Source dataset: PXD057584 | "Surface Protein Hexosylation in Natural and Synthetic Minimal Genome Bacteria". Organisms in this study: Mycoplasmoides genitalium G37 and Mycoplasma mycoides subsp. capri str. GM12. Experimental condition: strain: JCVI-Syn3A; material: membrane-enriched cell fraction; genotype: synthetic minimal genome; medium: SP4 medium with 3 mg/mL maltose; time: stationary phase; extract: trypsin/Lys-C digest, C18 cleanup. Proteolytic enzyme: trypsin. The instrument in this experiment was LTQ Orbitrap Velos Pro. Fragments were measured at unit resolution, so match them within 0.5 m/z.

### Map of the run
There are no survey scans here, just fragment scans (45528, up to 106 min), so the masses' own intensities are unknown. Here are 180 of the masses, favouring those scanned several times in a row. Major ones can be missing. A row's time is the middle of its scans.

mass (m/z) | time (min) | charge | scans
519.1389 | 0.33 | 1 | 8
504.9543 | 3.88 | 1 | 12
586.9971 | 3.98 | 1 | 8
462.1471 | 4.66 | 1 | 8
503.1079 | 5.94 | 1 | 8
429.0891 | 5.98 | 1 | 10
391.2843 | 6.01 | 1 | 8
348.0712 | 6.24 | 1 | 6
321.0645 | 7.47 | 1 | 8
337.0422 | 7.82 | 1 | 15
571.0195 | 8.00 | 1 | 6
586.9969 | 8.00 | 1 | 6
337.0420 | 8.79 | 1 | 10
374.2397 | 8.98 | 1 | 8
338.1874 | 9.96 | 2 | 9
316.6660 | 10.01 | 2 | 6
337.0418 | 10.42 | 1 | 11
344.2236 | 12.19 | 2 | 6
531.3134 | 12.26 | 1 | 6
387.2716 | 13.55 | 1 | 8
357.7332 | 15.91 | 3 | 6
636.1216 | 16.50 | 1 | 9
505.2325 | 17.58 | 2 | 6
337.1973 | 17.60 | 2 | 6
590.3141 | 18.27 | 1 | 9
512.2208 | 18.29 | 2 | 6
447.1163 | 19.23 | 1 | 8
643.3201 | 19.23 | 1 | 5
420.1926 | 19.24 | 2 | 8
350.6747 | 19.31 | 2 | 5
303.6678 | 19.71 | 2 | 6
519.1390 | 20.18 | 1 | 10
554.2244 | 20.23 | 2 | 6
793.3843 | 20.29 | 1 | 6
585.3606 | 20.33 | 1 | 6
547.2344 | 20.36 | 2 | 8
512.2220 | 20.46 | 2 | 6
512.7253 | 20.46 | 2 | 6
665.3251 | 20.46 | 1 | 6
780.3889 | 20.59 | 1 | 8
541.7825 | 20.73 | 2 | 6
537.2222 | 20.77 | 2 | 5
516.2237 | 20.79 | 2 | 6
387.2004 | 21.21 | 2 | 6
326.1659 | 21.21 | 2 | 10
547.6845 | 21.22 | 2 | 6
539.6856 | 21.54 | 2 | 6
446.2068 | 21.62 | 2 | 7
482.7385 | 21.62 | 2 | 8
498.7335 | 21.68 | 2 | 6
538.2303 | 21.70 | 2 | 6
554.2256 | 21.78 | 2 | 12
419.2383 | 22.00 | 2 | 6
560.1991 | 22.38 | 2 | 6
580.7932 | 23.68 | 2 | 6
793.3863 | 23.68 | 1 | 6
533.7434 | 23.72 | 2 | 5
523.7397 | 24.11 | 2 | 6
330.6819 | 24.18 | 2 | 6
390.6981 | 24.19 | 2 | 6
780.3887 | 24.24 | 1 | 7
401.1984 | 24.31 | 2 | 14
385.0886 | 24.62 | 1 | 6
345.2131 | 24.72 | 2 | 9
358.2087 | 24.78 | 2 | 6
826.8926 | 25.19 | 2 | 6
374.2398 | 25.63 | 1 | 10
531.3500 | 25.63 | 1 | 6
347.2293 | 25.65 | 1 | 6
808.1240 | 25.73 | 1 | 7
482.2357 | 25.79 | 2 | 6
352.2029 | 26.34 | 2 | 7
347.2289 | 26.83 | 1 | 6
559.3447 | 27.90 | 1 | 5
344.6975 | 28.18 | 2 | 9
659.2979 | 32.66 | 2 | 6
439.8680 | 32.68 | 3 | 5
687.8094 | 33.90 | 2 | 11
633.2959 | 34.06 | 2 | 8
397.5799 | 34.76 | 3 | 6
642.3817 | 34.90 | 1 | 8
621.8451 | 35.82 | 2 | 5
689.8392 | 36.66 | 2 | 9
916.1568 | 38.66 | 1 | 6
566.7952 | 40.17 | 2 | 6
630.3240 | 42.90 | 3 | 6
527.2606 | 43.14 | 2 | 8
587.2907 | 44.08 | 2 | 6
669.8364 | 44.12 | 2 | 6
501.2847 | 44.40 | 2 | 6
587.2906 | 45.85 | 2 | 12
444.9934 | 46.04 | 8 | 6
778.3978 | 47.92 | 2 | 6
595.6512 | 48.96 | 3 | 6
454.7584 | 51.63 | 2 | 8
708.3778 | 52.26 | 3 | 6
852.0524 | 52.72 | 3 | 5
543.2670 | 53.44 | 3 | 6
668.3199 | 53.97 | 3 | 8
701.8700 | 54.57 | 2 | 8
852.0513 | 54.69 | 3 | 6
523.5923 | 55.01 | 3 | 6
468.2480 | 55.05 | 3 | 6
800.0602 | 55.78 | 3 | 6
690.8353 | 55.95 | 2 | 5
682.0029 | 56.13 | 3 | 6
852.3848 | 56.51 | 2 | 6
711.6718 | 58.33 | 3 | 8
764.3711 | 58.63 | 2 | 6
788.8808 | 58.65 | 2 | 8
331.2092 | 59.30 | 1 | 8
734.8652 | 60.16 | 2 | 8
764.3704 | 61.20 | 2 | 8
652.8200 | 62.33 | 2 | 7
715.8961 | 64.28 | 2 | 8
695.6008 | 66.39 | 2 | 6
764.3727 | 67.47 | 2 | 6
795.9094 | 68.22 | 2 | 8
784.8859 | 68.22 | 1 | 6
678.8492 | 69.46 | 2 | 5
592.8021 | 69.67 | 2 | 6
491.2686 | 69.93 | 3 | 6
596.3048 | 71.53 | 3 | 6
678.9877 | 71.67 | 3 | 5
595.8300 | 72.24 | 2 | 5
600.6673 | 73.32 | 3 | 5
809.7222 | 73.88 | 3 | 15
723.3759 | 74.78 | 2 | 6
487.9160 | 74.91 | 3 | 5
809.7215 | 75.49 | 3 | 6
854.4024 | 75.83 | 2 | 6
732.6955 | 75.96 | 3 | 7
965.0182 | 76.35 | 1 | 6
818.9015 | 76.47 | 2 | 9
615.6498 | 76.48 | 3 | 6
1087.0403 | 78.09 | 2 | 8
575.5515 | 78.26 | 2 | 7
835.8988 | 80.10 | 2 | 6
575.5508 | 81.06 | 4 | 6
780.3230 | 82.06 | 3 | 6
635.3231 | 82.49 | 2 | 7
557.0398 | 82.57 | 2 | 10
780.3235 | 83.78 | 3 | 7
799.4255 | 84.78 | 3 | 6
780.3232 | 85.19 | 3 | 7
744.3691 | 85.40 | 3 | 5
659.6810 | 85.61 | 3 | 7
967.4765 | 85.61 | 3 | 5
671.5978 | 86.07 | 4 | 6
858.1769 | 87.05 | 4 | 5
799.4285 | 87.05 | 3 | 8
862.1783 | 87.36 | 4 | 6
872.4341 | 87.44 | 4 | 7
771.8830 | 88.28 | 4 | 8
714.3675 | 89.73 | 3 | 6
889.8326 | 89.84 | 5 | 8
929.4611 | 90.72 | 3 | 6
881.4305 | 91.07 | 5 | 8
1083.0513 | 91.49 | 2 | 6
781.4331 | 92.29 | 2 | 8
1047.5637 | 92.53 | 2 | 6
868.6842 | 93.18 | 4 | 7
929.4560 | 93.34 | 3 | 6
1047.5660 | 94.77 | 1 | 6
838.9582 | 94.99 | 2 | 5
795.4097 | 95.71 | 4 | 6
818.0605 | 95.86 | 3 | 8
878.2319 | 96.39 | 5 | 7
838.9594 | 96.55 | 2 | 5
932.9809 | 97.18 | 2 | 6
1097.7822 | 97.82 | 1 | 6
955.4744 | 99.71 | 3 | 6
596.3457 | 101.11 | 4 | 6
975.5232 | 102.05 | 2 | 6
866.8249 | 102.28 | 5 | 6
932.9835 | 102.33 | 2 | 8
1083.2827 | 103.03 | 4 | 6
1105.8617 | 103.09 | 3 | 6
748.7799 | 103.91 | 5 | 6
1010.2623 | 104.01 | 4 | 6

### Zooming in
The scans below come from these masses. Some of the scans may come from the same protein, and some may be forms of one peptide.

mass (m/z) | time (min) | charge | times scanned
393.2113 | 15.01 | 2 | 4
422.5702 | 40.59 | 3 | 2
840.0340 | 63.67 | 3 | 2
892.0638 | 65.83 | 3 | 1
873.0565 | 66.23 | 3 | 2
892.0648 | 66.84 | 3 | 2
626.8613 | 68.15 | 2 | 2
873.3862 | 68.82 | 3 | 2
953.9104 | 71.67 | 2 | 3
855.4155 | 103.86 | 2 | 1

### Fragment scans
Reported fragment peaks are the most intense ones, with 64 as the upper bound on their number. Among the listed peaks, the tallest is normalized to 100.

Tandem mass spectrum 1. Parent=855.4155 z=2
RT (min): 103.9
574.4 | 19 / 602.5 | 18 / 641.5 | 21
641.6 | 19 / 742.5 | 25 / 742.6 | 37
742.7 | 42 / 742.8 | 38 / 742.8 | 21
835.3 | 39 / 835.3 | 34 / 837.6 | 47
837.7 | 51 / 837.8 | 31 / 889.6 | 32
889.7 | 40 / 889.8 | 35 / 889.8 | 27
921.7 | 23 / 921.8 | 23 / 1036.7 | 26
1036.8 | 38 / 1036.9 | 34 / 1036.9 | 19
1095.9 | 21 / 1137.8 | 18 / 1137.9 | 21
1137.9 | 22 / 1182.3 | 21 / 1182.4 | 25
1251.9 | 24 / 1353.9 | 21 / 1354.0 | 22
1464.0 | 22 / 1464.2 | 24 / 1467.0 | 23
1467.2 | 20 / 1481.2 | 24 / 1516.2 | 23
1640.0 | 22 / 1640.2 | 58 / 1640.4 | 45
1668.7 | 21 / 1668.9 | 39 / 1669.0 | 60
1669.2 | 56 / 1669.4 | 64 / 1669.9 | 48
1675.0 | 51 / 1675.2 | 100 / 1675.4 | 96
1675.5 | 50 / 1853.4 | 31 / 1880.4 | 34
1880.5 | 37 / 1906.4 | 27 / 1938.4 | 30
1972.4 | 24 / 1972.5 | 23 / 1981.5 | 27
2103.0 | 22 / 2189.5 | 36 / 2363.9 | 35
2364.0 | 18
Likeliest peptide: NDQTNTFTFSFFIK
Posterior probability: 0.55
Interpreted peaks:
574.4 | 19 <?> / 602.5 | 18 <?> / 641.5 | 21 <y5>
641.6 | 19 <?> / 742.5 | 25 <?> / 742.6 | 37 <?>
742.7 | 42 <?> / 742.8 | 38 <?> / 742.8 | 21 <?>
835.3 | 39 <?> / 835.3 | 34 <?> / 837.6 | 47 <?>
837.7 | 51 <?> / 837.8 | 31 <?> / 889.6 | 32 <?>
889.7 | 40 <y7> / 889.8 | 35 <?> / 889.8 | 27 <?>
921.7 | 23 <?> / 921.8 | 23 <?> / 1036.7 | 26 <?>
1036.8 | 38 <y8> / 1036.9 | 34 <?> / 1036.9 | 19 <?>
1095.9 | 21 <?> / 1137.8 | 18 <?> / 1137.9 | 21 <?>
1137.9 | 22 <y9> / 1182.3 | 21 <?> / 1182.4 | 25 <?>
1251.9 | 24 <y10> / 1353.9 | 21 <?> / 1354.0 | 22 <?>
1464.0 | 22 <y12-NH3> / 1464.2 | 24 <?> / 1467.0 | 23 <?>
1467.2 | 20 <?> / 1481.2 | 24 <y12> / 1516.2 | 23 <?>
1640.0 | 22 <?> / 1640.2 | 58 <?> / 1640.4 | 45 <?>
1668.7 | 21 <?> / 1668.9 | 39 <?> / 1669.0 | 60 <?>
1669.2 | 56 <?> / 1669.4 | 64 <?> / 1669.9 | 48 <?>
1675.0 | 51 <?> / 1675.2 | 100 <?> / 1675.4 | 96 <?>
1675.5 | 50 <?> / 1853.4 | 31 <?> / 1880.4 | 34 <?>
1880.5 | 37 <?> / 1906.4 | 27 <?> / 1938.4 | 30 <?>
1972.4 | 24 <?> / 1972.5 | 23 <?> / 1981.5 | 27 <?>
2103.0 | 22 <?> / 2189.5 | 36 <?> / 2363.9 | 35 <?>
2364.0 | 18 <?>

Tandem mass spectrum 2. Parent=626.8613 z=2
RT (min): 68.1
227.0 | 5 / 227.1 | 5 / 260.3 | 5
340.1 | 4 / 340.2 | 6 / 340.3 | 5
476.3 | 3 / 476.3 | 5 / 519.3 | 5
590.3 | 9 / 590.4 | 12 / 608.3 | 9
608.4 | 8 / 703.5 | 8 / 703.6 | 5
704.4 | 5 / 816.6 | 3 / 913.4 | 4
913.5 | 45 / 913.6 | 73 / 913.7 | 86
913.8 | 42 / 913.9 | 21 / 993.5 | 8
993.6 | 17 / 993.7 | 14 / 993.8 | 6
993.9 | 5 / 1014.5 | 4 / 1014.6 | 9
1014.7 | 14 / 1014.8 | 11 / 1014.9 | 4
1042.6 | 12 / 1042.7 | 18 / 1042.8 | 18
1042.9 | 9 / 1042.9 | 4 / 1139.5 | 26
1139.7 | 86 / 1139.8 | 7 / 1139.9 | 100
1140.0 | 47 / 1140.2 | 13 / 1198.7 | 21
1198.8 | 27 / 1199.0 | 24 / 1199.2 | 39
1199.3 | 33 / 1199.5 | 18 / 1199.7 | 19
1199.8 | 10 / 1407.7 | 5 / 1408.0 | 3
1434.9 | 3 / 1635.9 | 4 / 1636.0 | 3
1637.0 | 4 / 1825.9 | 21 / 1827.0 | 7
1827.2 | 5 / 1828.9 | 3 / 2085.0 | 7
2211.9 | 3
Likeliest peptide: IPEPLINSEIK
Posterior probability: 0.90
Interpreted peaks:
227.0 | 5 <?> / 227.1 | 5 <?> / 260.3 | 5 <y2>
340.1 | 4 <?> / 340.2 | 6 <b3> / 340.3 | 5 <?>
476.3 | 3 <?> / 476.3 | 5 <y4> / 519.3 | 5 <?>
590.3 | 9 <?> / 590.4 | 12 <y5> / 608.3 | 9 <?>
608.4 | 8 <?> / 703.5 | 8 <y6> / 703.6 | 5 <?>
704.4 | 5 <?> / 816.6 | 3 <y7> / 913.4 | 4 <?>
913.5 | 45 <?> / 913.6 | 73 <?> / 913.7 | 86 <y8>
913.8 | 42 <?> / 913.9 | 21 <?> / 993.5 | 8 <?>
993.6 | 17 <b9> / 993.7 | 14 <?> / 993.8 | 6 <?>
993.9 | 5 <?> / 1014.5 | 4 <?> / 1014.6 | 9 <?>
1014.7 | 14 <?> / 1014.8 | 11 <?> / 1014.9 | 4 <?>
1042.6 | 12 <?> / 1042.7 | 18 <y9> / 1042.8 | 18 <?>
1042.9 | 9 <?> / 1042.9 | 4 <?> / 1139.5 | 26 <?>
1139.7 | 86 <?> / 1139.8 | 7 <?> / 1139.9 | 100 <y10>
1140.0 | 47 <?> / 1140.2 | 13 <?> / 1198.7 | 21 <?>
1198.8 | 27 <?> / 1199.0 | 24 <?> / 1199.2 | 39 <?>
1199.3 | 33 <?> / 1199.5 | 18 <?> / 1199.7 | 19 <?>
1199.8 | 10 <?> / 1407.7 | 5 <?> / 1408.0 | 3 <?>
1434.9 | 3 <?> / 1635.9 | 4 <?> / 1636.0 | 3 <?>
1637.0 | 4 <?> / 1825.9 | 21 <?> / 1827.0 | 7 <?>
1827.2 | 5 <?> / 1828.9 | 3 <?> / 2085.0 | 7 <?>
2211.9 | 3 <?>

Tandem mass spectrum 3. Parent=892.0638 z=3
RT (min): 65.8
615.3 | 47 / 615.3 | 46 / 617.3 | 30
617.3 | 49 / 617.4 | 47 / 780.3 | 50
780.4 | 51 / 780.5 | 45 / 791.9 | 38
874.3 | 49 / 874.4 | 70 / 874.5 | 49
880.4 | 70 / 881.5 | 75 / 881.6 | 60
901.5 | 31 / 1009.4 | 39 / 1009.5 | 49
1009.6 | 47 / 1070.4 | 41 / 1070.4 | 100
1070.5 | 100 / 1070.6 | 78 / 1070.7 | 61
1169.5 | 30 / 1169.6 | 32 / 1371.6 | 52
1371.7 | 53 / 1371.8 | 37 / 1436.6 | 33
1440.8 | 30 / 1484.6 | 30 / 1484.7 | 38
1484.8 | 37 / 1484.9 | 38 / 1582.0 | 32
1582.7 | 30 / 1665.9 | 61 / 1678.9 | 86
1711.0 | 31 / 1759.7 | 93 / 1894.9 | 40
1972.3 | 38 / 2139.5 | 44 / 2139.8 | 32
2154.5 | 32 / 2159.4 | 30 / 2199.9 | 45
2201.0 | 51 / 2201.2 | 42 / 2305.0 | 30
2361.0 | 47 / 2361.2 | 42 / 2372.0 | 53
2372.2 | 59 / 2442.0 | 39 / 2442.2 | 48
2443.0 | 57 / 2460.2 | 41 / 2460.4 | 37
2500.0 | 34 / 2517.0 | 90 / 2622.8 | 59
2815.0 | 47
Likeliest peptide: [Carbamidomethyl]-VDVC[Carbamidomethyl]SNC[Carbamidomethyl]HPFYTGAQTYTNVAGR
Posterior probability: 0.65
Lower-ranked matches: VDVC[Carbamidomethyl]SNC[Carbamidomethyl]H[Carbamidomethyl]PFYTGAQTYTNVAGR (0.05)
Interpreted peaks (top candidate):
615.3 | 47 <?> / 615.3 | 46 <?> / 617.3 | 30 <?>
617.3 | 49 <y6> / 617.4 | 47 <?> / 780.3 | 50 <?>
780.4 | 51 <y7> / 780.5 | 45 <?> / 791.9 | 38 <?>
874.3 | 49 <b7-H2O> / 874.4 | 70 <?> / 874.5 | 49 <?>
880.4 | 70 <?> / 881.5 | 75 <y8> / 881.6 | 60 <?>
901.5 | 31 <?> / 1009.4 | 39 <?> / 1009.5 | 49 <y9>
1009.6 | 47 <?> / 1070.4 | 41 <?> / 1070.4 | 100 <?>
1070.5 | 100 <?> / 1070.6 | 78 <?> / 1070.7 | 61 <?>
1169.5 | 30 <?> / 1169.6 | 32 <?> / 1371.6 | 52 <?>
1371.7 | 53 <?> / 1371.8 | 37 <?> / 1436.6 | 33 <b11>
1440.8 | 30 <?> / 1484.6 | 30 <?> / 1484.7 | 38 <?>
1484.8 | 37 <?> / 1484.9 | 38 <?> / 1582.0 | 32 <?>
1582.7 | 30 <?> / 1665.9 | 61 <b14> / 1678.9 | 86 <?>
1711.0 | 31 <?> / 1759.7 | 93 <?> / 1894.9 | 40 <b16>
1972.3 | 38 <?> / 2139.5 | 44 <?> / 2139.8 | 32 <?>
2154.5 | 32 <?> / 2159.4 | 30 <?> / 2199.9 | 45 <?>
2201.0 | 51 <?> / 2201.2 | 42 <?> / 2305.0 | 30 <?>
2361.0 | 47 <?> / 2361.2 | 42 <?> / 2372.0 | 53 <b20>
2372.2 | 59 <?> / 2442.0 | 39 <?> / 2442.2 | 48 <?>
2443.0 | 57 <?> / 2460.2 | 41 <?> / 2460.4 | 37 <?>
2500.0 | 34 <b22> / 2517.0 | 90 <?> / 2622.8 | 59 <?>
2815.0 | 47 <?>

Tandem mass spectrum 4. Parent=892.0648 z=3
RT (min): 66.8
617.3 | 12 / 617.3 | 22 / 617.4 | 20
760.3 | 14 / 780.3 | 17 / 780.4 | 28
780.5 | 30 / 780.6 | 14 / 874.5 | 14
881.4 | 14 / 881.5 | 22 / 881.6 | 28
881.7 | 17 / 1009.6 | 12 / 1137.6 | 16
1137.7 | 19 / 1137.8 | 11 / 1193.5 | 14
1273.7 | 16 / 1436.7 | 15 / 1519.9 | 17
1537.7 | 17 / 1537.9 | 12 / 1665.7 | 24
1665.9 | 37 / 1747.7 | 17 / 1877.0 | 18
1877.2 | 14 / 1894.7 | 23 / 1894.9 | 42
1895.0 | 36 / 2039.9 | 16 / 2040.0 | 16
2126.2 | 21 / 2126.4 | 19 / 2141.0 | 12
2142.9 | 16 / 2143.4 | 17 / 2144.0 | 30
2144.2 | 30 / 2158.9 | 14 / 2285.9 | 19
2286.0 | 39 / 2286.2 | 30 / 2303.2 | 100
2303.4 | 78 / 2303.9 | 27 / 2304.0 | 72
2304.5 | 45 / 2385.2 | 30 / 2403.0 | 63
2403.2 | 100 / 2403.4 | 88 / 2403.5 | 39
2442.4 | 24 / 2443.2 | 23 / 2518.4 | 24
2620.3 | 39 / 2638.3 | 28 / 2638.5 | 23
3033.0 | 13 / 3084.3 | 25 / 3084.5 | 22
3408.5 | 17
Likeliest peptide: [Carbamidomethyl]-VDVC[Carbamidomethyl]SNC[Carbamidomethyl]HPFYTGAQTYTNVAGR
Posterior probability: 0.80
Lower-ranked matches: VDVC[Carbamidomethyl]SNC[Carbamidomethyl]H[Carbamidomethyl]PFYTGAQTYTNVAGR (0.05)
Interpreted peaks (top candidate):
617.3 | 12 <?> / 617.3 | 22 <y6> / 617.4 | 20 <?>
760.3 | 14 <b12-H2O²⁺> / 780.3 | 17 <?> / 780.4 | 28 <?>
780.5 | 30 <y7> / 780.6 | 14 <?> / 874.5 | 14 <b7-H2O>
881.4 | 14 <?> / 881.5 | 22 <?> / 881.6 | 28 <y8>
881.7 | 17 <?> / 1009.6 | 12 <y9> / 1137.6 | 16 <?>
1137.7 | 19 <y11> / 1137.8 | 11 <?> / 1193.5 | 14 <y21-H2O²⁺ or y21-NH3²⁺>
1273.7 | 16 <b10> / 1436.7 | 15 <b11> / 1519.9 | 17 <b12-H2O>
1537.7 | 17 <b12> / 1537.9 | 12 <?> / 1665.7 | 24 <?>
1665.9 | 37 <b14> / 1747.7 | 17 <?> / 1877.0 | 18 <b16-H2O>
1877.2 | 14 <?> / 1894.7 | 23 <?> / 1894.9 | 42 <b16>
1895.0 | 36 <?> / 2039.9 | 16 <?> / 2040.0 | 16 <y18-NH3 or b17-H2O>
2126.2 | 21 <?> / 2126.4 | 19 <?> / 2141.0 | 12 <b18-H2O>
2142.9 | 16 <?> / 2143.4 | 17 <?> / 2144.0 | 30 <?>
2144.2 | 30 <y19> / 2158.9 | 14 <b18> / 2285.9 | 19 <?>
2286.0 | 39 <?> / 2286.2 | 30 <y20-H2O> / 2303.2 | 100 <?>
2303.4 | 78 <?> / 2303.9 | 27 <y20> / 2304.0 | 72 <?>
2304.5 | 45 <?> / 2385.2 | 30 <?> / 2403.0 | 63 <?>
2403.2 | 100 <y21> / 2403.4 | 88 <?> / 2403.5 | 39 <?>
2442.4 | 24 <?> / 2443.2 | 23 <?> / 2518.4 | 24 <y22>
2620.3 | 39 <?> / 2638.3 | 28 <?> / 2638.5 | 23 <?>
3033.0 | 13 <?> / 3084.3 | 25 <?> / 3084.5 | 22 <?>
3408.5 | 17 <?>

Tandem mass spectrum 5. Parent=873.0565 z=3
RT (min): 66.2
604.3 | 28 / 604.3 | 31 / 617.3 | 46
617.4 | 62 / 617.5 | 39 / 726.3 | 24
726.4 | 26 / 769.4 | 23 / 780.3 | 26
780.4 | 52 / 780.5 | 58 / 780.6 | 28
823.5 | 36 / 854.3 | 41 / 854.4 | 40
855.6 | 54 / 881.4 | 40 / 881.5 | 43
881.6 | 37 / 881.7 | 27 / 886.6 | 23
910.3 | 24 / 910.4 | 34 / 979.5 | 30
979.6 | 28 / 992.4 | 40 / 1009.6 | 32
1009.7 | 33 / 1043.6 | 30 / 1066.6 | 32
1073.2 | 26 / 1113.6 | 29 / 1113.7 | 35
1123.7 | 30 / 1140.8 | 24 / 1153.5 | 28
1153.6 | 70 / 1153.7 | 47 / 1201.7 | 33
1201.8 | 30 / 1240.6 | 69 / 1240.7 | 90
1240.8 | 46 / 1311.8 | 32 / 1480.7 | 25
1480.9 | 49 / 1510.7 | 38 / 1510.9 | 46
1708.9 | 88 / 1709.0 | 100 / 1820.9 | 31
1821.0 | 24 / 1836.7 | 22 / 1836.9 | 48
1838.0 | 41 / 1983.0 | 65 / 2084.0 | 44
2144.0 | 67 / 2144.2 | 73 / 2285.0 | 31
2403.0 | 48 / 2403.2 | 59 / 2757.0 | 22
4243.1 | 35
Likeliest peptide: VDVC[Carbamidomethyl]SNC[Carbamidomethyl]HPFYTGAQTYTNVAGR
Posterior probability: 0.90
Interpreted peaks:
604.3 | 28 <?> / 604.3 | 31 <?> / 617.3 | 46 <?>
617.4 | 62 <y6> / 617.5 | 39 <?> / 726.3 | 24 <?>
726.4 | 26 <?> / 769.4 | 23 <b13²⁺> / 780.3 | 26 <?>
780.4 | 52 <?> / 780.5 | 58 <y7> / 780.6 | 28 <?>
823.5 | 36 <y15²⁺> / 854.3 | 41 <?> / 854.4 | 40 <?>
855.6 | 54 <?> / 881.4 | 40 <?> / 881.5 | 43 <y8>
881.6 | 37 <?> / 881.7 | 27 <?> / 886.6 | 23 <?>
910.3 | 24 <?> / 910.4 | 34 <b16-H2O²⁺> / 979.5 | 30 <?>
979.6 | 28 <?> / 992.4 | 40 <?> / 1009.6 | 32 <?>
1009.7 | 33 <y9> / 1043.6 | 30 <?> / 1066.6 | 32 <?>
1073.2 | 26 <?> / 1113.6 | 29 <?> / 1113.7 | 35 <?>
1123.7 | 30 <?> / 1140.8 | 24 <?> / 1153.5 | 28 <?>
1153.6 | 70 <?> / 1153.7 | 47 <?> / 1201.7 | 33 <?>
1201.8 | 30 <y21²⁺> / 1240.6 | 69 <?> / 1240.7 | 90 <?>
1240.8 | 46 <?> / 1311.8 | 32 <?> / 1480.7 | 25 <?>
1480.9 | 49 <b12> / 1510.7 | 38 <?> / 1510.9 | 46 <?>
1708.9 | 88 <?> / 1709.0 | 100 <?> / 1820.9 | 31 <?>
1821.0 | 24 <?> / 1836.7 | 22 <?> / 1836.9 | 48 <?>
1838.0 | 41 <?> / 1983.0 | 65 <?> / 2084.0 | 44 <?>
2144.0 | 67 <?> / 2144.2 | 73 <y19> / 2285.0 | 31 <?>
2403.0 | 48 <?> / 2403.2 | 59 <y21> / 2757.0 | 22 <?>
4243.1 | 35 <?>

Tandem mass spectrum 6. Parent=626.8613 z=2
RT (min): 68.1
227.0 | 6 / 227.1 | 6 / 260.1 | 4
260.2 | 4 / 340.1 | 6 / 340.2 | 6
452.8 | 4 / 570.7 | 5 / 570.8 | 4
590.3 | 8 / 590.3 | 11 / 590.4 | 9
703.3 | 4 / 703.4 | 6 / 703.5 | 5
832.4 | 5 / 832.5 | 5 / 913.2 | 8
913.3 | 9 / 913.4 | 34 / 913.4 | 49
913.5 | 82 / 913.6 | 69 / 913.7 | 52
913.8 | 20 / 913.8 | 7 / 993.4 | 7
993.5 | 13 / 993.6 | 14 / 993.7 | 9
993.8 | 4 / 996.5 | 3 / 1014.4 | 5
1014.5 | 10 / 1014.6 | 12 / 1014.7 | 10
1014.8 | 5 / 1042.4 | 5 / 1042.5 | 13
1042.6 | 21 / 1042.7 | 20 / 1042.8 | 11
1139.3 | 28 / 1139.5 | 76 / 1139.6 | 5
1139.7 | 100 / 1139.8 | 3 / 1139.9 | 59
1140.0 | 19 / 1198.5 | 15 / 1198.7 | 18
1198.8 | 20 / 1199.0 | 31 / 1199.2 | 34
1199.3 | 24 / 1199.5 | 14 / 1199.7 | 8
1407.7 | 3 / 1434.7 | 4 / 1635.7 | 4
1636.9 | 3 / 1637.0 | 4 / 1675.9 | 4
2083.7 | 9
The same precursor as scan 2 and at about the same time. The peaks in common include scan 2's b3, b9, y2, y5, y6, y8, y9 and y10.
Likeliest peptide: IPEPLINSEIK
Posterior probability: 0.90
Interpreted peaks:
227.0 | 6 <?> / 227.1 | 6 <?> / 260.1 | 4 <y2>
260.2 | 4 <?> / 340.1 | 6 <b3> / 340.2 | 6 <?>
452.8 | 4 <?> / 570.7 | 5 <y10²⁺> / 570.8 | 4 <?>
590.3 | 8 <?> / 590.3 | 11 <y5> / 590.4 | 9 <?>
703.3 | 4 <?> / 703.4 | 6 <y6> / 703.5 | 5 <?>
832.4 | 5 <?> / 832.5 | 5 <?> / 913.2 | 8 <?>
913.3 | 9 <?> / 913.4 | 34 <?> / 913.4 | 49 <?>
913.5 | 82 <y8> / 913.6 | 69 <?> / 913.7 | 52 <?>
913.8 | 20 <?> / 913.8 | 7 <?> / 993.4 | 7 <?>
993.5 | 13 <?> / 993.6 | 14 <b9> / 993.7 | 9 <?>
993.8 | 4 <?> / 996.5 | 3 <?> / 1014.4 | 5 <?>
1014.5 | 10 <?> / 1014.6 | 12 <?> / 1014.7 | 10 <?>
1014.8 | 5 <?> / 1042.4 | 5 <?> / 1042.5 | 13 <?>
1042.6 | 21 <y9> / 1042.7 | 20 <?> / 1042.8 | 11 <?>
1139.3 | 28 <?> / 1139.5 | 76 <?> / 1139.6 | 5 <?>
1139.7 | 100 <y10> / 1139.8 | 3 <?> / 1139.9 | 59 <?>
1140.0 | 19 <?> / 1198.5 | 15 <?> / 1198.7 | 18 <?>
1198.8 | 20 <?> / 1199.0 | 31 <?> / 1199.2 | 34 <?>
1199.3 | 24 <?> / 1199.5 | 14 <?> / 1199.7 | 8 <?>
1407.7 | 3 <?> / 1434.7 | 4 <?> / 1635.7 | 4 <?>
1636.9 | 3 <?> / 1637.0 | 4 <?> / 1675.9 | 4 <?>
2083.7 | 9 <?>

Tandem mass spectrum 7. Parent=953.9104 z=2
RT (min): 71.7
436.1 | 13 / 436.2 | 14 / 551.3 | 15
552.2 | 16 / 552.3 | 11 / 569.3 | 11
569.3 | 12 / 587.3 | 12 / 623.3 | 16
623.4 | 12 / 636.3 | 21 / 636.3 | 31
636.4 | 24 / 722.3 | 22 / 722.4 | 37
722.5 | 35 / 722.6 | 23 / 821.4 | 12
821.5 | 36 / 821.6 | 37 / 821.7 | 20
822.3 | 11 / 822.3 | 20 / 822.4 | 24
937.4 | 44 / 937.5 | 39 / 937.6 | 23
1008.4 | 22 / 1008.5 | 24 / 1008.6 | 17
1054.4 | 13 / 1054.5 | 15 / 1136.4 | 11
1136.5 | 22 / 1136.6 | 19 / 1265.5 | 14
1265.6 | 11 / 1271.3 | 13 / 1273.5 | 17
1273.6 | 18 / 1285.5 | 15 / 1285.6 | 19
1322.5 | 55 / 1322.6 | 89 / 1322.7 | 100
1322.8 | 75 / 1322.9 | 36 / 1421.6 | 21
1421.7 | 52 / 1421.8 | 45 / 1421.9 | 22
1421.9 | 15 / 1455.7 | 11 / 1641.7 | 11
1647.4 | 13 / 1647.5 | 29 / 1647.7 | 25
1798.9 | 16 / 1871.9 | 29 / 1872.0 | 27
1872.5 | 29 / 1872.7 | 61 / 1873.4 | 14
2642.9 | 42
Likeliest peptide: FIC[Carbamidomethyl]TTC[Carbamidomethyl]ASEWVC[Carbamidomethyl]GTSK
Posterior probability: 0.60
Interpreted peaks:
436.1 | 13 <?> / 436.2 | 14 <?> / 551.3 | 15 <?>
552.2 | 16 <y5> / 552.3 | 11 <?> / 569.3 | 11 <?>
569.3 | 12 <?> / 587.3 | 12 <?> / 623.3 | 16 <b5>
623.4 | 12 <?> / 636.3 | 21 <?> / 636.3 | 31 <?>
636.4 | 24 <?> / 722.3 | 22 <?> / 722.4 | 37 <?>
722.5 | 35 <?> / 722.6 | 23 <?> / 821.4 | 12 <?>
821.5 | 36 <?> / 821.6 | 37 <?> / 821.7 | 20 <?>
822.3 | 11 <?> / 822.3 | 20 <?> / 822.4 | 24 <?>
937.4 | 44 <?> / 937.5 | 39 <?> / 937.6 | 23 <?>
1008.4 | 22 <?> / 1008.5 | 24 <?> / 1008.6 | 17 <?>
1054.4 | 13 <?> / 1054.5 | 15 <?> / 1136.4 | 11 <?>
1136.5 | 22 <?> / 1136.6 | 19 <?> / 1265.5 | 14 <?>
1265.6 | 11 <?> / 1271.3 | 13 <?> / 1273.5 | 17 <?>
1273.6 | 18 <?> / 1285.5 | 15 <?> / 1285.6 | 19 <?>
1322.5 | 55 <?> / 1322.6 | 89 <?> / 1322.7 | 100 <?>
1322.8 | 75 <?> / 1322.9 | 36 <?> / 1421.6 | 21 <?>
1421.7 | 52 <?> / 1421.8 | 45 <?> / 1421.9 | 22 <?>
1421.9 | 15 <?> / 1455.7 | 11 <?> / 1641.7 | 11 <?>
1647.4 | 13 <?> / 1647.5 | 29 <?> / 1647.7 | 25 <?>
1798.9 | 16 <?> / 1871.9 | 29 <?> / 1872.0 | 27 <?>
1872.5 | 29 <?> / 1872.7 | 61 <?> / 1873.4 | 14 <?>
2642.9 | 42 <?>

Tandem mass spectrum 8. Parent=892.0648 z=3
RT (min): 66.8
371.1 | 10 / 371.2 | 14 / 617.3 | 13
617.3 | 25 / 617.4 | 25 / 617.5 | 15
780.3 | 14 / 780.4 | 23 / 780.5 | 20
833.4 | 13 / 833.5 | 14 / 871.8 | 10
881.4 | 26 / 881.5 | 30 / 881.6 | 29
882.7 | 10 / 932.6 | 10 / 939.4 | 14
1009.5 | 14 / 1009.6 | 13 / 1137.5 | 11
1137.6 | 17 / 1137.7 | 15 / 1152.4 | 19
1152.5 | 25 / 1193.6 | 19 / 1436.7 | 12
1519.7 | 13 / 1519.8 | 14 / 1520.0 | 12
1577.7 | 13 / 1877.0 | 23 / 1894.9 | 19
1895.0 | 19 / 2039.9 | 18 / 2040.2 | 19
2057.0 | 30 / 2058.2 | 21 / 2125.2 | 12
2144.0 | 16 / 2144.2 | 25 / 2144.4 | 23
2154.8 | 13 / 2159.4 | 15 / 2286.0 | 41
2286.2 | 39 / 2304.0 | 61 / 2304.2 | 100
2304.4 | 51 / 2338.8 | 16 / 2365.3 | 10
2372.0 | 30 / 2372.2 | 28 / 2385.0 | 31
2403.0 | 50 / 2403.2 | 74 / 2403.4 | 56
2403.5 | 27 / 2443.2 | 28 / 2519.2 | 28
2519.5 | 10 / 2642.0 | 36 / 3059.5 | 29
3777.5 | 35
Against scan 5, the neutral mass is about 57.02 Da heavier. Shared peaks include that scan's y6, y7, y8, y9, y19 and y21.
Likeliest peptide: [Carbamidomethyl]-VDVC[Carbamidomethyl]SNC[Carbamidomethyl]HPFYTGAQTYTNVAGR
Posterior probability: 0.70
Interpreted peaks:
371.1 | 10 <?> / 371.2 | 14 <b3> / 617.3 | 13 <?>
617.3 | 25 <?> / 617.4 | 25 <y6> / 617.5 | 15 <?>
780.3 | 14 <?> / 780.4 | 23 <y7> / 780.5 | 20 <?>
833.4 | 13 <?> / 833.5 | 14 <b14²⁺> / 871.8 | 10 <?>
881.4 | 26 <?> / 881.5 | 30 <y8> / 881.6 | 29 <?>
882.7 | 10 <?> / 932.6 | 10 <?> / 939.4 | 14 <?>
1009.5 | 14 <y9> / 1009.6 | 13 <?> / 1137.5 | 11 <?>
1137.6 | 17 <y11> / 1137.7 | 15 <?> / 1152.4 | 19 <?>
1152.5 | 25 <y20²⁺> / 1193.6 | 19 <?> / 1436.7 | 12 <b11>
1519.7 | 13 <?> / 1519.8 | 14 <b12-H2O> / 1520.0 | 12 <?>
1577.7 | 13 <b13-NH3> / 1877.0 | 23 <b16-H2O> / 1894.9 | 19 <b16>
1895.0 | 19 <?> / 2039.9 | 18 <b17-H2O or y18-NH3> / 2040.2 | 19 <?>
2057.0 | 30 <y18> / 2058.2 | 21 <y18 M+1> / 2125.2 | 12 <?>
2144.0 | 16 <?> / 2144.2 | 25 <y19> / 2144.4 | 23 <?>
2154.8 | 13 <?> / 2159.4 | 15 <?> / 2286.0 | 41 <?>
2286.2 | 39 <?> / 2304.0 | 61 <?> / 2304.2 | 100 <y20>
2304.4 | 51 <?> / 2338.8 | 16 <?> / 2365.3 | 10 <?>
2372.0 | 30 <b20> / 2372.2 | 28 <?> / 2385.0 | 31 <?>
2403.0 | 50 <?> / 2403.2 | 74 <y21> / 2403.4 | 56 <?>
2403.5 | 27 <?> / 2443.2 | 28 <b21> / 2519.2 | 28 <?>
2519.5 | 10 <?> / 2642.0 | 36 <?> / 3059.5 | 29 <?>
3777.5 | 35 <?>

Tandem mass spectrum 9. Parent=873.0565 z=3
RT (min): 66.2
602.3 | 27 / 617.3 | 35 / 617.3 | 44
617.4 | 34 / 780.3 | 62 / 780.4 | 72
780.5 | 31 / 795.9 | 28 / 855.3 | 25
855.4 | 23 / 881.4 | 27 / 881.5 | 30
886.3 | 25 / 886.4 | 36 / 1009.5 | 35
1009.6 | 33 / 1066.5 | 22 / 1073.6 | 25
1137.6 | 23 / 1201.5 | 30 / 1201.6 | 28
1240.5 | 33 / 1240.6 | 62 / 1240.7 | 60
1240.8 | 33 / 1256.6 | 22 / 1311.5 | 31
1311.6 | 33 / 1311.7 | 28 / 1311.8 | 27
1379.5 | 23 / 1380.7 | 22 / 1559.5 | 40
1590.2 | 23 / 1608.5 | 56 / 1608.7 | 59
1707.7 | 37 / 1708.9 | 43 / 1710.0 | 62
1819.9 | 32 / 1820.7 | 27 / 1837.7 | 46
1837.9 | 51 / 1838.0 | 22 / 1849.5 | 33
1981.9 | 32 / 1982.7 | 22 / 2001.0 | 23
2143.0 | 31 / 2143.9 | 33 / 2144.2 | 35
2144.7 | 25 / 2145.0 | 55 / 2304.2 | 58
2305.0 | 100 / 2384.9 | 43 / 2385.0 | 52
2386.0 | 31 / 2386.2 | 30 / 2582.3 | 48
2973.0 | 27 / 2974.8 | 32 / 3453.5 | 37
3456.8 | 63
Same precursor as scan 5 and at about the same time. The peaks in common include that scan's y6, y7, y8 and y9.
Likeliest peptide: VDVC[Carbamidomethyl]SNC[Carbamidomethyl]HPFYTGAQTYTNVAGR
Posterior probability: 0.90
Interpreted peaks:
602.3 | 27 <?> / 617.3 | 35 <?> / 617.3 | 44 <y6>
617.4 | 34 <?> / 780.3 | 62 <?> / 780.4 | 72 <y7>
780.5 | 31 <?> / 795.9 | 28 <b14-H2O²⁺ or y21-H2O³⁺> / 855.3 | 25 <?>
855.4 | 23 <?> / 881.4 | 27 <?> / 881.5 | 30 <y8>
886.3 | 25 <?> / 886.4 | 36 <?> / 1009.5 | 35 <y9>
1009.6 | 33 <?> / 1066.5 | 22 <?> / 1073.6 | 25 <?>
1137.6 | 23 <y11> / 1201.5 | 30 <?> / 1201.6 | 28 <?>
1240.5 | 33 <?> / 1240.6 | 62 <?> / 1240.7 | 60 <?>
1240.8 | 33 <?> / 1256.6 | 22 <?> / 1311.5 | 31 <?>
1311.6 | 33 <?> / 1311.7 | 28 <?> / 1311.8 | 27 <?>
1379.5 | 23 <b11> / 1380.7 | 22 <b11 M+1> / 1559.5 | 40 <?>
1590.2 | 23 <?> / 1608.5 | 56 <?> / 1608.7 | 59 <b14>
1707.7 | 37 <?> / 1708.9 | 43 <?> / 1710.0 | 62 <?>
1819.9 | 32 <?> / 1820.7 | 27 <?> / 1837.7 | 46 <?>
1837.9 | 51 <b16> / 1838.0 | 22 <?> / 1849.5 | 33 <?>
1981.9 | 32 <?> / 1982.7 | 22 <?> / 2001.0 | 23 <b17>
2143.0 | 31 <?> / 2143.9 | 33 <?> / 2144.2 | 35 <?>
2144.7 | 25 <?> / 2145.0 | 55 <?> / 2304.2 | 58 <y20>
2305.0 | 100 <y20 M+1> / 2384.9 | 43 <?> / 2385.0 | 52 <?>
2386.0 | 31 <?> / 2386.2 | 30 <?> / 2582.3 | 48 <?>
2973.0 | 27 <?> / 2974.8 | 32 <?> / 3453.5 | 37 <?>
3456.8 | 63 <?>

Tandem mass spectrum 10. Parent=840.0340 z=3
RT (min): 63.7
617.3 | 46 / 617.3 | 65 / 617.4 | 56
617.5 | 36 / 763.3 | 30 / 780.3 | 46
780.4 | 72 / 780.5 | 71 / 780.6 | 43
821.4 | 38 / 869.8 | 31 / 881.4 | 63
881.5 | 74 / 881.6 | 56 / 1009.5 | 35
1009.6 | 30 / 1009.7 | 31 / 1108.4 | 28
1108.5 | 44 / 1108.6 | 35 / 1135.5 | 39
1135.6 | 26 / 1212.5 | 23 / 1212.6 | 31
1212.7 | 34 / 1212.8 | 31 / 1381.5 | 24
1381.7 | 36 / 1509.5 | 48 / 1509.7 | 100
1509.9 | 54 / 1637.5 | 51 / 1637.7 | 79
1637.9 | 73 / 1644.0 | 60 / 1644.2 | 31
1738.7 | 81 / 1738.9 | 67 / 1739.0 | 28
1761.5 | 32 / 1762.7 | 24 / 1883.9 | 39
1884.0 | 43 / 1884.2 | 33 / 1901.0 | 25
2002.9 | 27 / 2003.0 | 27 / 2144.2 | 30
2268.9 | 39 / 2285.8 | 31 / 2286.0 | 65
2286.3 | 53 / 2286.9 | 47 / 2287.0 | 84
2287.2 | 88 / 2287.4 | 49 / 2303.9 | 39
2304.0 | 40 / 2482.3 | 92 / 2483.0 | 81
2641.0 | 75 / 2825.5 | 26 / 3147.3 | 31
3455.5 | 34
Relative to scan 5, the neutral mass is about 99.07 Da lighter. Shared peaks include that scan's y6, y7, y8, y9 and y19. Shifted by that mass: that scan's b12 to 1381.7 (b11 here), y21 to 2304.0 (y20 here).
Likeliest peptide: DVC[Carbamidomethyl]SNC[Carbamidomethyl]HPFYTGAQTYTNVAGR
Posterior probability: 0.90
Interpreted peaks:
617.3 | 46 <?> / 617.3 | 65 <y6> / 617.4 | 56 <?>
617.5 | 36 <?> / 763.3 | 30 <?> / 780.3 | 46 <?>
780.4 | 72 <y7> / 780.5 | 71 <?> / 780.6 | 43 <?>
821.4 | 38 <?> / 869.8 | 31 <b15²⁺> / 881.4 | 63 <?>
881.5 | 74 <y8> / 881.6 | 56 <?> / 1009.5 | 35 <y9>
1009.6 | 30 <?> / 1009.7 | 31 <?> / 1108.4 | 28 <?>
1108.5 | 44 <b19²⁺> / 1108.6 | 35 <?> / 1135.5 | 39 <?>
1135.6 | 26 <?> / 1212.5 | 23 <?> / 1212.6 | 31 <?>
1212.7 | 34 <?> / 1212.8 | 31 <?> / 1381.5 | 24 <?>
1381.7 | 36 <b11> / 1509.5 | 48 <?> / 1509.7 | 100 <b13>
1509.9 | 54 <?> / 1637.5 | 51 <?> / 1637.7 | 79 <b14>
1637.9 | 73 <?> / 1644.0 | 60 <?> / 1644.2 | 31 <?>
1738.7 | 81 <b15> / 1738.9 | 67 <?> / 1739.0 | 28 <?>
1761.5 | 32 <?> / 1762.7 | 24 <?> / 1883.9 | 39 <?>
1884.0 | 43 <?> / 1884.2 | 33 <?> / 1901.0 | 25 <?>
2002.9 | 27 <b17> / 2003.0 | 27 <?> / 2144.2 | 30 <y19>
2268.9 | 39 <?> / 2285.8 | 31 <?> / 2286.0 | 65 <?>
2286.3 | 53 <?> / 2286.9 | 47 <?> / 2287.0 | 84 <?>
2287.2 | 88 <?> / 2287.4 | 49 <?> / 2303.9 | 39 <?>
2304.0 | 40 <y20> / 2482.3 | 92 <?> / 2483.0 | 81 <?>
2641.0 | 75 <?> / 2825.5 | 26 <?> / 3147.3 | 31 <?>
3455.5 | 34 <?>

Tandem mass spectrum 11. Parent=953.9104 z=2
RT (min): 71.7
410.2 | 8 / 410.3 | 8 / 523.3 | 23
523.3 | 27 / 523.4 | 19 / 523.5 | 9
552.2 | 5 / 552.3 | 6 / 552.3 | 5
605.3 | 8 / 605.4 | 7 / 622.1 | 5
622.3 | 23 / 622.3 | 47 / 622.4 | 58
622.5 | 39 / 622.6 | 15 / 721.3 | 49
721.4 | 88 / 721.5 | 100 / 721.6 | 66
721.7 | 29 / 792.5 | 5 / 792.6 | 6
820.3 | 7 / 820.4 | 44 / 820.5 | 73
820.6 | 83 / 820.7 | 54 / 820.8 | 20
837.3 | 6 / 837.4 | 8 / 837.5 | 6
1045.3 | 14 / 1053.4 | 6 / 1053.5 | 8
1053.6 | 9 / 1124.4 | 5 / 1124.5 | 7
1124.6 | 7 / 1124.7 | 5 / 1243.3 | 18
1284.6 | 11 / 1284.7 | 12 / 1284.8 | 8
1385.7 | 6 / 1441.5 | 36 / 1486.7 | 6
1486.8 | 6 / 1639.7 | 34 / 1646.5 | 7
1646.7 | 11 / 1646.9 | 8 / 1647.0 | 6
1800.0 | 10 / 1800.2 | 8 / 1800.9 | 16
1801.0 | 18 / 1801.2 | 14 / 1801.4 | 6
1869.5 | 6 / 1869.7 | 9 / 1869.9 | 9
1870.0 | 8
Likeliest peptide: FIC[Carbamidomethyl]TTC[Carbamidomethyl]ASEWVC[Carbamidomethyl]GTSK
Posterior probability: 0.90
Interpreted peaks:
410.2 | 8 <?> / 410.3 | 8 <?> / 523.3 | 23 <?>
523.3 | 27 <?> / 523.4 | 19 <?> / 523.5 | 9 <?>
552.2 | 5 <?> / 552.3 | 6 <y5> / 552.3 | 5 <?>
605.3 | 8 <b5-H2O> / 605.4 | 7 <?> / 622.1 | 5 <?>
622.3 | 23 <?> / 622.3 | 47 <?> / 622.4 | 58 <?>
622.5 | 39 <?> / 622.6 | 15 <?> / 721.3 | 49 <?>
721.4 | 88 <?> / 721.5 | 100 <?> / 721.6 | 66 <?>
721.7 | 29 <?> / 792.5 | 5 <?> / 792.6 | 6 <?>
820.3 | 7 <?> / 820.4 | 44 <y7-NH3> / 820.5 | 73 <?>
820.6 | 83 <?> / 820.7 | 54 <?> / 820.8 | 20 <?>
837.3 | 6 <?> / 837.4 | 8 <y7> / 837.5 | 6 <?>
1045.3 | 14 <?> / 1053.4 | 6 <?> / 1053.5 | 8 <?>
1053.6 | 9 <y9> / 1124.4 | 5 <?> / 1124.5 | 7 <y10>
1124.6 | 7 <?> / 1124.7 | 5 <?> / 1243.3 | 18 <?>
1284.6 | 11 <?> / 1284.7 | 12 <y11> / 1284.8 | 8 <?>
1385.7 | 6 <y12> / 1441.5 | 36 <?> / 1486.7 | 6 <?>
1486.8 | 6 <y13> / 1639.7 | 34 <?> / 1646.5 | 7 <?>
1646.7 | 11 <y14> / 1646.9 | 8 <?> / 1647.0 | 6 <?>
1800.0 | 10 <?> / 1800.2 | 8 <?> / 1800.9 | 16 <?>
1801.0 | 18 <?> / 1801.2 | 14 <?> / 1801.4 | 6 <?>
1869.5 | 6 <?> / 1869.7 | 9 <?> / 1869.9 | 9 <?>
1870.0 | 8 <?>

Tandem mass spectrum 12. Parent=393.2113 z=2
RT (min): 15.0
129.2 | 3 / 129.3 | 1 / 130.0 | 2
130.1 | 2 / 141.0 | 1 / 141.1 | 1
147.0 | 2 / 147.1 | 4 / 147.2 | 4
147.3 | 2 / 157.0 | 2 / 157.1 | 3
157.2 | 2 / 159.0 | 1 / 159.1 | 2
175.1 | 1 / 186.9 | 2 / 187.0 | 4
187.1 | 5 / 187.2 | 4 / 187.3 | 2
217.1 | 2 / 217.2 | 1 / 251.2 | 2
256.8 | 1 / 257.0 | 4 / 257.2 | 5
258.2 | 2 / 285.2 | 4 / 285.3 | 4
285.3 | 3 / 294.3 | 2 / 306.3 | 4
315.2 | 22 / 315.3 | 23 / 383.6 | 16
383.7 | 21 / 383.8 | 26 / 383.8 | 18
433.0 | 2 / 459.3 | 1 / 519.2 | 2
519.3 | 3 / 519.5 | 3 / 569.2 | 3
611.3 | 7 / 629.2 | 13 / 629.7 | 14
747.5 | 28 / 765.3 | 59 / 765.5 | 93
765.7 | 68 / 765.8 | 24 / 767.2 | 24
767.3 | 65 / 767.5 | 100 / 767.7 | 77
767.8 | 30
Likeliest peptide: not identified

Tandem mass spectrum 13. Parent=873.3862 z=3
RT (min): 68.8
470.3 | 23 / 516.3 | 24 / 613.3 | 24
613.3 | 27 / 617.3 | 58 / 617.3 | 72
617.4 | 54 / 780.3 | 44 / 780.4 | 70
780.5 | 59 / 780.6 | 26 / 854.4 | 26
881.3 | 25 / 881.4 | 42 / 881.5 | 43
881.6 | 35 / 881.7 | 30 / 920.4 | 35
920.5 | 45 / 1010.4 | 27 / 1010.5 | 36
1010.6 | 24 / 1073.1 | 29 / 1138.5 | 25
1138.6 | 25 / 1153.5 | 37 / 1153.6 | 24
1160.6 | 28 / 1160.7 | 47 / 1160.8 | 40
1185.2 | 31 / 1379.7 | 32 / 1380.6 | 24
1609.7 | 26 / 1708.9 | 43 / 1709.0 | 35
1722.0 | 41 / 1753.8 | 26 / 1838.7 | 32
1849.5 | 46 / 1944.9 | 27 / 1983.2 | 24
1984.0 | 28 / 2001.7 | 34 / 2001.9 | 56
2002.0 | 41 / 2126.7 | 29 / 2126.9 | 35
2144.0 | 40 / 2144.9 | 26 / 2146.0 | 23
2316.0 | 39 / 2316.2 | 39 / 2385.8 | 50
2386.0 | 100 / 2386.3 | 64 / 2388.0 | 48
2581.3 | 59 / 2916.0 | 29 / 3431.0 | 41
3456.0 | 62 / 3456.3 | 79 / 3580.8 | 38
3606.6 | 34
Against scan 5, this peptide measures about 0.99 Da heavier. Shared peaks include scan 5's y6, y7 and y8.
Likeliest peptide: VDVC[Carbamidomethyl]SNC[Carbamidomethyl]HPFYTGAQ[Deamidated]TYTNVAGR
Posterior probability: 0.90
Interpreted peaks:
470.3 | 23 <?> / 516.3 | 24 <y5> / 613.3 | 24 <?>
613.3 | 27 <?> / 617.3 | 58 <?> / 617.3 | 72 <y6>
617.4 | 54 <?> / 780.3 | 44 <?> / 780.4 | 70 <y7>
780.5 | 59 <?> / 780.6 | 26 <?> / 854.4 | 26 <?>
881.3 | 25 <?> / 881.4 | 42 <?> / 881.5 | 43 <y8>
881.6 | 35 <?> / 881.7 | 30 <?> / 920.4 | 35 <?>
920.5 | 45 <?> / 1010.4 | 27 <?> / 1010.5 | 36 <y9>
1010.6 | 24 <?> / 1073.1 | 29 <y19²⁺> / 1138.5 | 25 <y11>
1138.6 | 25 <?> / 1153.5 | 37 <?> / 1153.6 | 24 <?>
1160.6 | 28 <?> / 1160.7 | 47 <?> / 1160.8 | 40 <?>
1185.2 | 31 <b21-H2O²⁺> / 1379.7 | 32 <b11> / 1380.6 | 24 <b11 M+1>
1609.7 | 26 <?> / 1708.9 | 43 <?> / 1709.0 | 35 <?>
1722.0 | 41 <?> / 1753.8 | 26 <?> / 1838.7 | 32 <b16>
1849.5 | 46 <?> / 1944.9 | 27 <?> / 1983.2 | 24 <?>
1984.0 | 28 <?> / 2001.7 | 34 <?> / 2001.9 | 56 <b17>
2002.0 | 41 <?> / 2126.7 | 29 <?> / 2126.9 | 35 <?>
2144.0 | 40 <?> / 2144.9 | 26 <?> / 2146.0 | 23 <?>
2316.0 | 39 <?> / 2316.2 | 39 <b20> / 2385.8 | 50 <?>
2386.0 | 100 <?> / 2386.3 | 64 <?> / 2388.0 | 48 <?>
2581.3 | 59 <?> / 2916.0 | 29 <?> / 3431.0 | 41 <?>
3456.0 | 62 <?> / 3456.3 | 79 <?> / 3580.8 | 38 <?>
3606.6 | 34 <?>

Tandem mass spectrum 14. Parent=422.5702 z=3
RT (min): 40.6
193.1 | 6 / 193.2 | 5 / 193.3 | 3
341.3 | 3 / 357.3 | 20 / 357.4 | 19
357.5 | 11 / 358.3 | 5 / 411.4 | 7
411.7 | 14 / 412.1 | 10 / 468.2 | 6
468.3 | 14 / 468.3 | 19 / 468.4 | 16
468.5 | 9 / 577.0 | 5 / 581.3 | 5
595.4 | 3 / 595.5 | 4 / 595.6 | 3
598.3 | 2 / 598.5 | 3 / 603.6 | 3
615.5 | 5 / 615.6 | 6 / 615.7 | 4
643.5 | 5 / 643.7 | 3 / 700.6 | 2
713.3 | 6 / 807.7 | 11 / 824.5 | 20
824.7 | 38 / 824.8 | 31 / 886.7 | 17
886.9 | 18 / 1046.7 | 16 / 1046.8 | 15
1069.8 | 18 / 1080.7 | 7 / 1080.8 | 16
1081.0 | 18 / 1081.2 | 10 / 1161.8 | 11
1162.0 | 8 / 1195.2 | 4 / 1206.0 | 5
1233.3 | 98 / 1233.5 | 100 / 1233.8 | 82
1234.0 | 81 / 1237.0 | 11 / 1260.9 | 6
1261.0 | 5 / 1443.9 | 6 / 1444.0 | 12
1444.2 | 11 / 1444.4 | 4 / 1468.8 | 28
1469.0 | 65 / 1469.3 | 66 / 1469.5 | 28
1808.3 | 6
Likeliest peptide: no reliable match

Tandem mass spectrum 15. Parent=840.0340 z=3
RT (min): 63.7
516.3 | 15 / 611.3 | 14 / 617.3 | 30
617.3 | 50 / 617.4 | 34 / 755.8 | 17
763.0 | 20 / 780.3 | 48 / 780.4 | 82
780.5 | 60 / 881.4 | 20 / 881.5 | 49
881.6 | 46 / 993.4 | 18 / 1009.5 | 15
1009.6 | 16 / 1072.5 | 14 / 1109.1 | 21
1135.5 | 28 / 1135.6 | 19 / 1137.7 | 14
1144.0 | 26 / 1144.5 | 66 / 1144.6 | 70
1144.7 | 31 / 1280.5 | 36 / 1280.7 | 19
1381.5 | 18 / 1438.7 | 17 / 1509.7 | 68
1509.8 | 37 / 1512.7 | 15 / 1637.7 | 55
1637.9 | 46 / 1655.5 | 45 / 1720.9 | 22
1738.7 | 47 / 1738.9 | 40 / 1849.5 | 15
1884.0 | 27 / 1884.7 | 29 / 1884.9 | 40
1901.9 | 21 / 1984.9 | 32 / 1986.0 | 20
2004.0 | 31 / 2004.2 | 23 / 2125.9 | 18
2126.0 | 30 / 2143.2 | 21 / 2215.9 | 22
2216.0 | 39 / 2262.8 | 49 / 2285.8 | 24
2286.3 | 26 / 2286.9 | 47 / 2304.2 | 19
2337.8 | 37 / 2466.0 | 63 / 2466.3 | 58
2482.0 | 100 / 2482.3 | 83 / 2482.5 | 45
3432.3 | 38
The same precursor as scan 10 and at about the same time. Shared peaks include scan 10's b13, b14, b15, y6, y7, y8, y9 and y20.
Likeliest peptide: DVC[Carbamidomethyl]SNC[Carbamidomethyl]HPFYTGAQTYTNVAGR
Posterior probability: 0.99
Interpreted peaks:
516.3 | 15 <y5> / 611.3 | 14 <?> / 617.3 | 30 <?>
617.3 | 50 <y6> / 617.4 | 34 <?> / 755.8 | 17 <b13²⁺>
763.0 | 20 <y20-H2O³⁺> / 780.3 | 48 <?> / 780.4 | 82 <y7>
780.5 | 60 <?> / 881.4 | 20 <?> / 881.5 | 49 <y8>
881.6 | 46 <?> / 993.4 | 18 <b17-H2O²⁺ or b17-NH3²⁺> / 1009.5 | 15 <?>
1009.6 | 16 <y9> / 1072.5 | 14 <y19²⁺> / 1109.1 | 21 <?>
1135.5 | 28 <?> / 1135.6 | 19 <?> / 1137.7 | 14 <y11>
1144.0 | 26 <?> / 1144.5 | 66 <?> / 1144.6 | 70 <?>
1144.7 | 31 <?> / 1280.5 | 36 <b10> / 1280.7 | 19 <?>
1381.5 | 18 <b11> / 1438.7 | 17 <b12> / 1509.7 | 68 <b13>
1509.8 | 37 <?> / 1512.7 | 15 <?> / 1637.7 | 55 <b14>
1637.9 | 46 <?> / 1655.5 | 45 <?> / 1720.9 | 22 <b15-H2O>
1738.7 | 47 <b15> / 1738.9 | 40 <?> / 1849.5 | 15 <?>
1884.0 | 27 <?> / 1884.7 | 29 <?> / 1884.9 | 40 <?>
1901.9 | 21 <b16> / 1984.9 | 32 <b17-H2O> / 1986.0 | 20 <b17-H2O M+1>
2004.0 | 31 <?> / 2004.2 | 23 <?> / 2125.9 | 18 <?>
2126.0 | 30 <y19-H2O> / 2143.2 | 21 <?> / 2215.9 | 22 <?>
2216.0 | 39 <b19> / 2262.8 | 49 <?> / 2285.8 | 24 <?>
2286.3 | 26 <?> / 2286.9 | 47 <b20> / 2304.2 | 19 <y20>
2337.8 | 37 <?> / 2466.0 | 63 <?> / 2466.3 | 58 <?>
2482.0 | 100 <?> / 2482.3 | 83 <?> / 2482.5 | 45 <?>
3432.3 | 38 <?>

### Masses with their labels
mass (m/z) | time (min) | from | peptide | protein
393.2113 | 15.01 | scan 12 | unknown | -
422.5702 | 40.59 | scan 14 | unknown | -
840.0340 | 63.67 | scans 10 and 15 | DVC[Carbamidomethyl]SNC[Carbamidomethyl]HPFYTGAQTYTNVAGR | rpmE
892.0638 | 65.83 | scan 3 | [Carbamidomethyl]-VDVC[Carbamidomethyl]SNC[Carbamidomethyl]HPFYTGAQTYTNVAGR (uncertain) | rpmE, if the peptide is right
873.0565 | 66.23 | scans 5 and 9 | VDVC[Carbamidomethyl]SNC[Carbamidomethyl]HPFYTGAQTYTNVAGR | rpmE
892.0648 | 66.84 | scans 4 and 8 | [Carbamidomethyl]-VDVC[Carbamidomethyl]SNC[Carbamidomethyl]HPFYTGAQTYTNVAGR (site uncertain) | rpmE
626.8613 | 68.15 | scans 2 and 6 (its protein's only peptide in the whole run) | IPEPLINSEIK | trpS (rests on one peptide)
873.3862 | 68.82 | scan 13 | VDVC[Carbamidomethyl]SNC[Carbamidomethyl]HPFYTGAQ[Deamidated]TYTNVAGR | rpmE
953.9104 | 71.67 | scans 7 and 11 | FIC[Carbamidomethyl]TTC[Carbamidomethyl]ASEWVC[Carbamidomethyl]GTSK | rpmE
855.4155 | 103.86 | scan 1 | NDQTNTFTFSFFIK (uncertain) | rimP, if the peptide is right

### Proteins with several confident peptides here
- Scans 4, 5, 9, 10, 11, 13 and 15: 3 peptides of 50S ribosomal protein L31 (rpmE, A0AAE2EJ16, Mycoplasma mycoides). These scans cover residues 16-31 and 37-59 of its 92 residues. Scans 3, 7 and 8 may belong here too.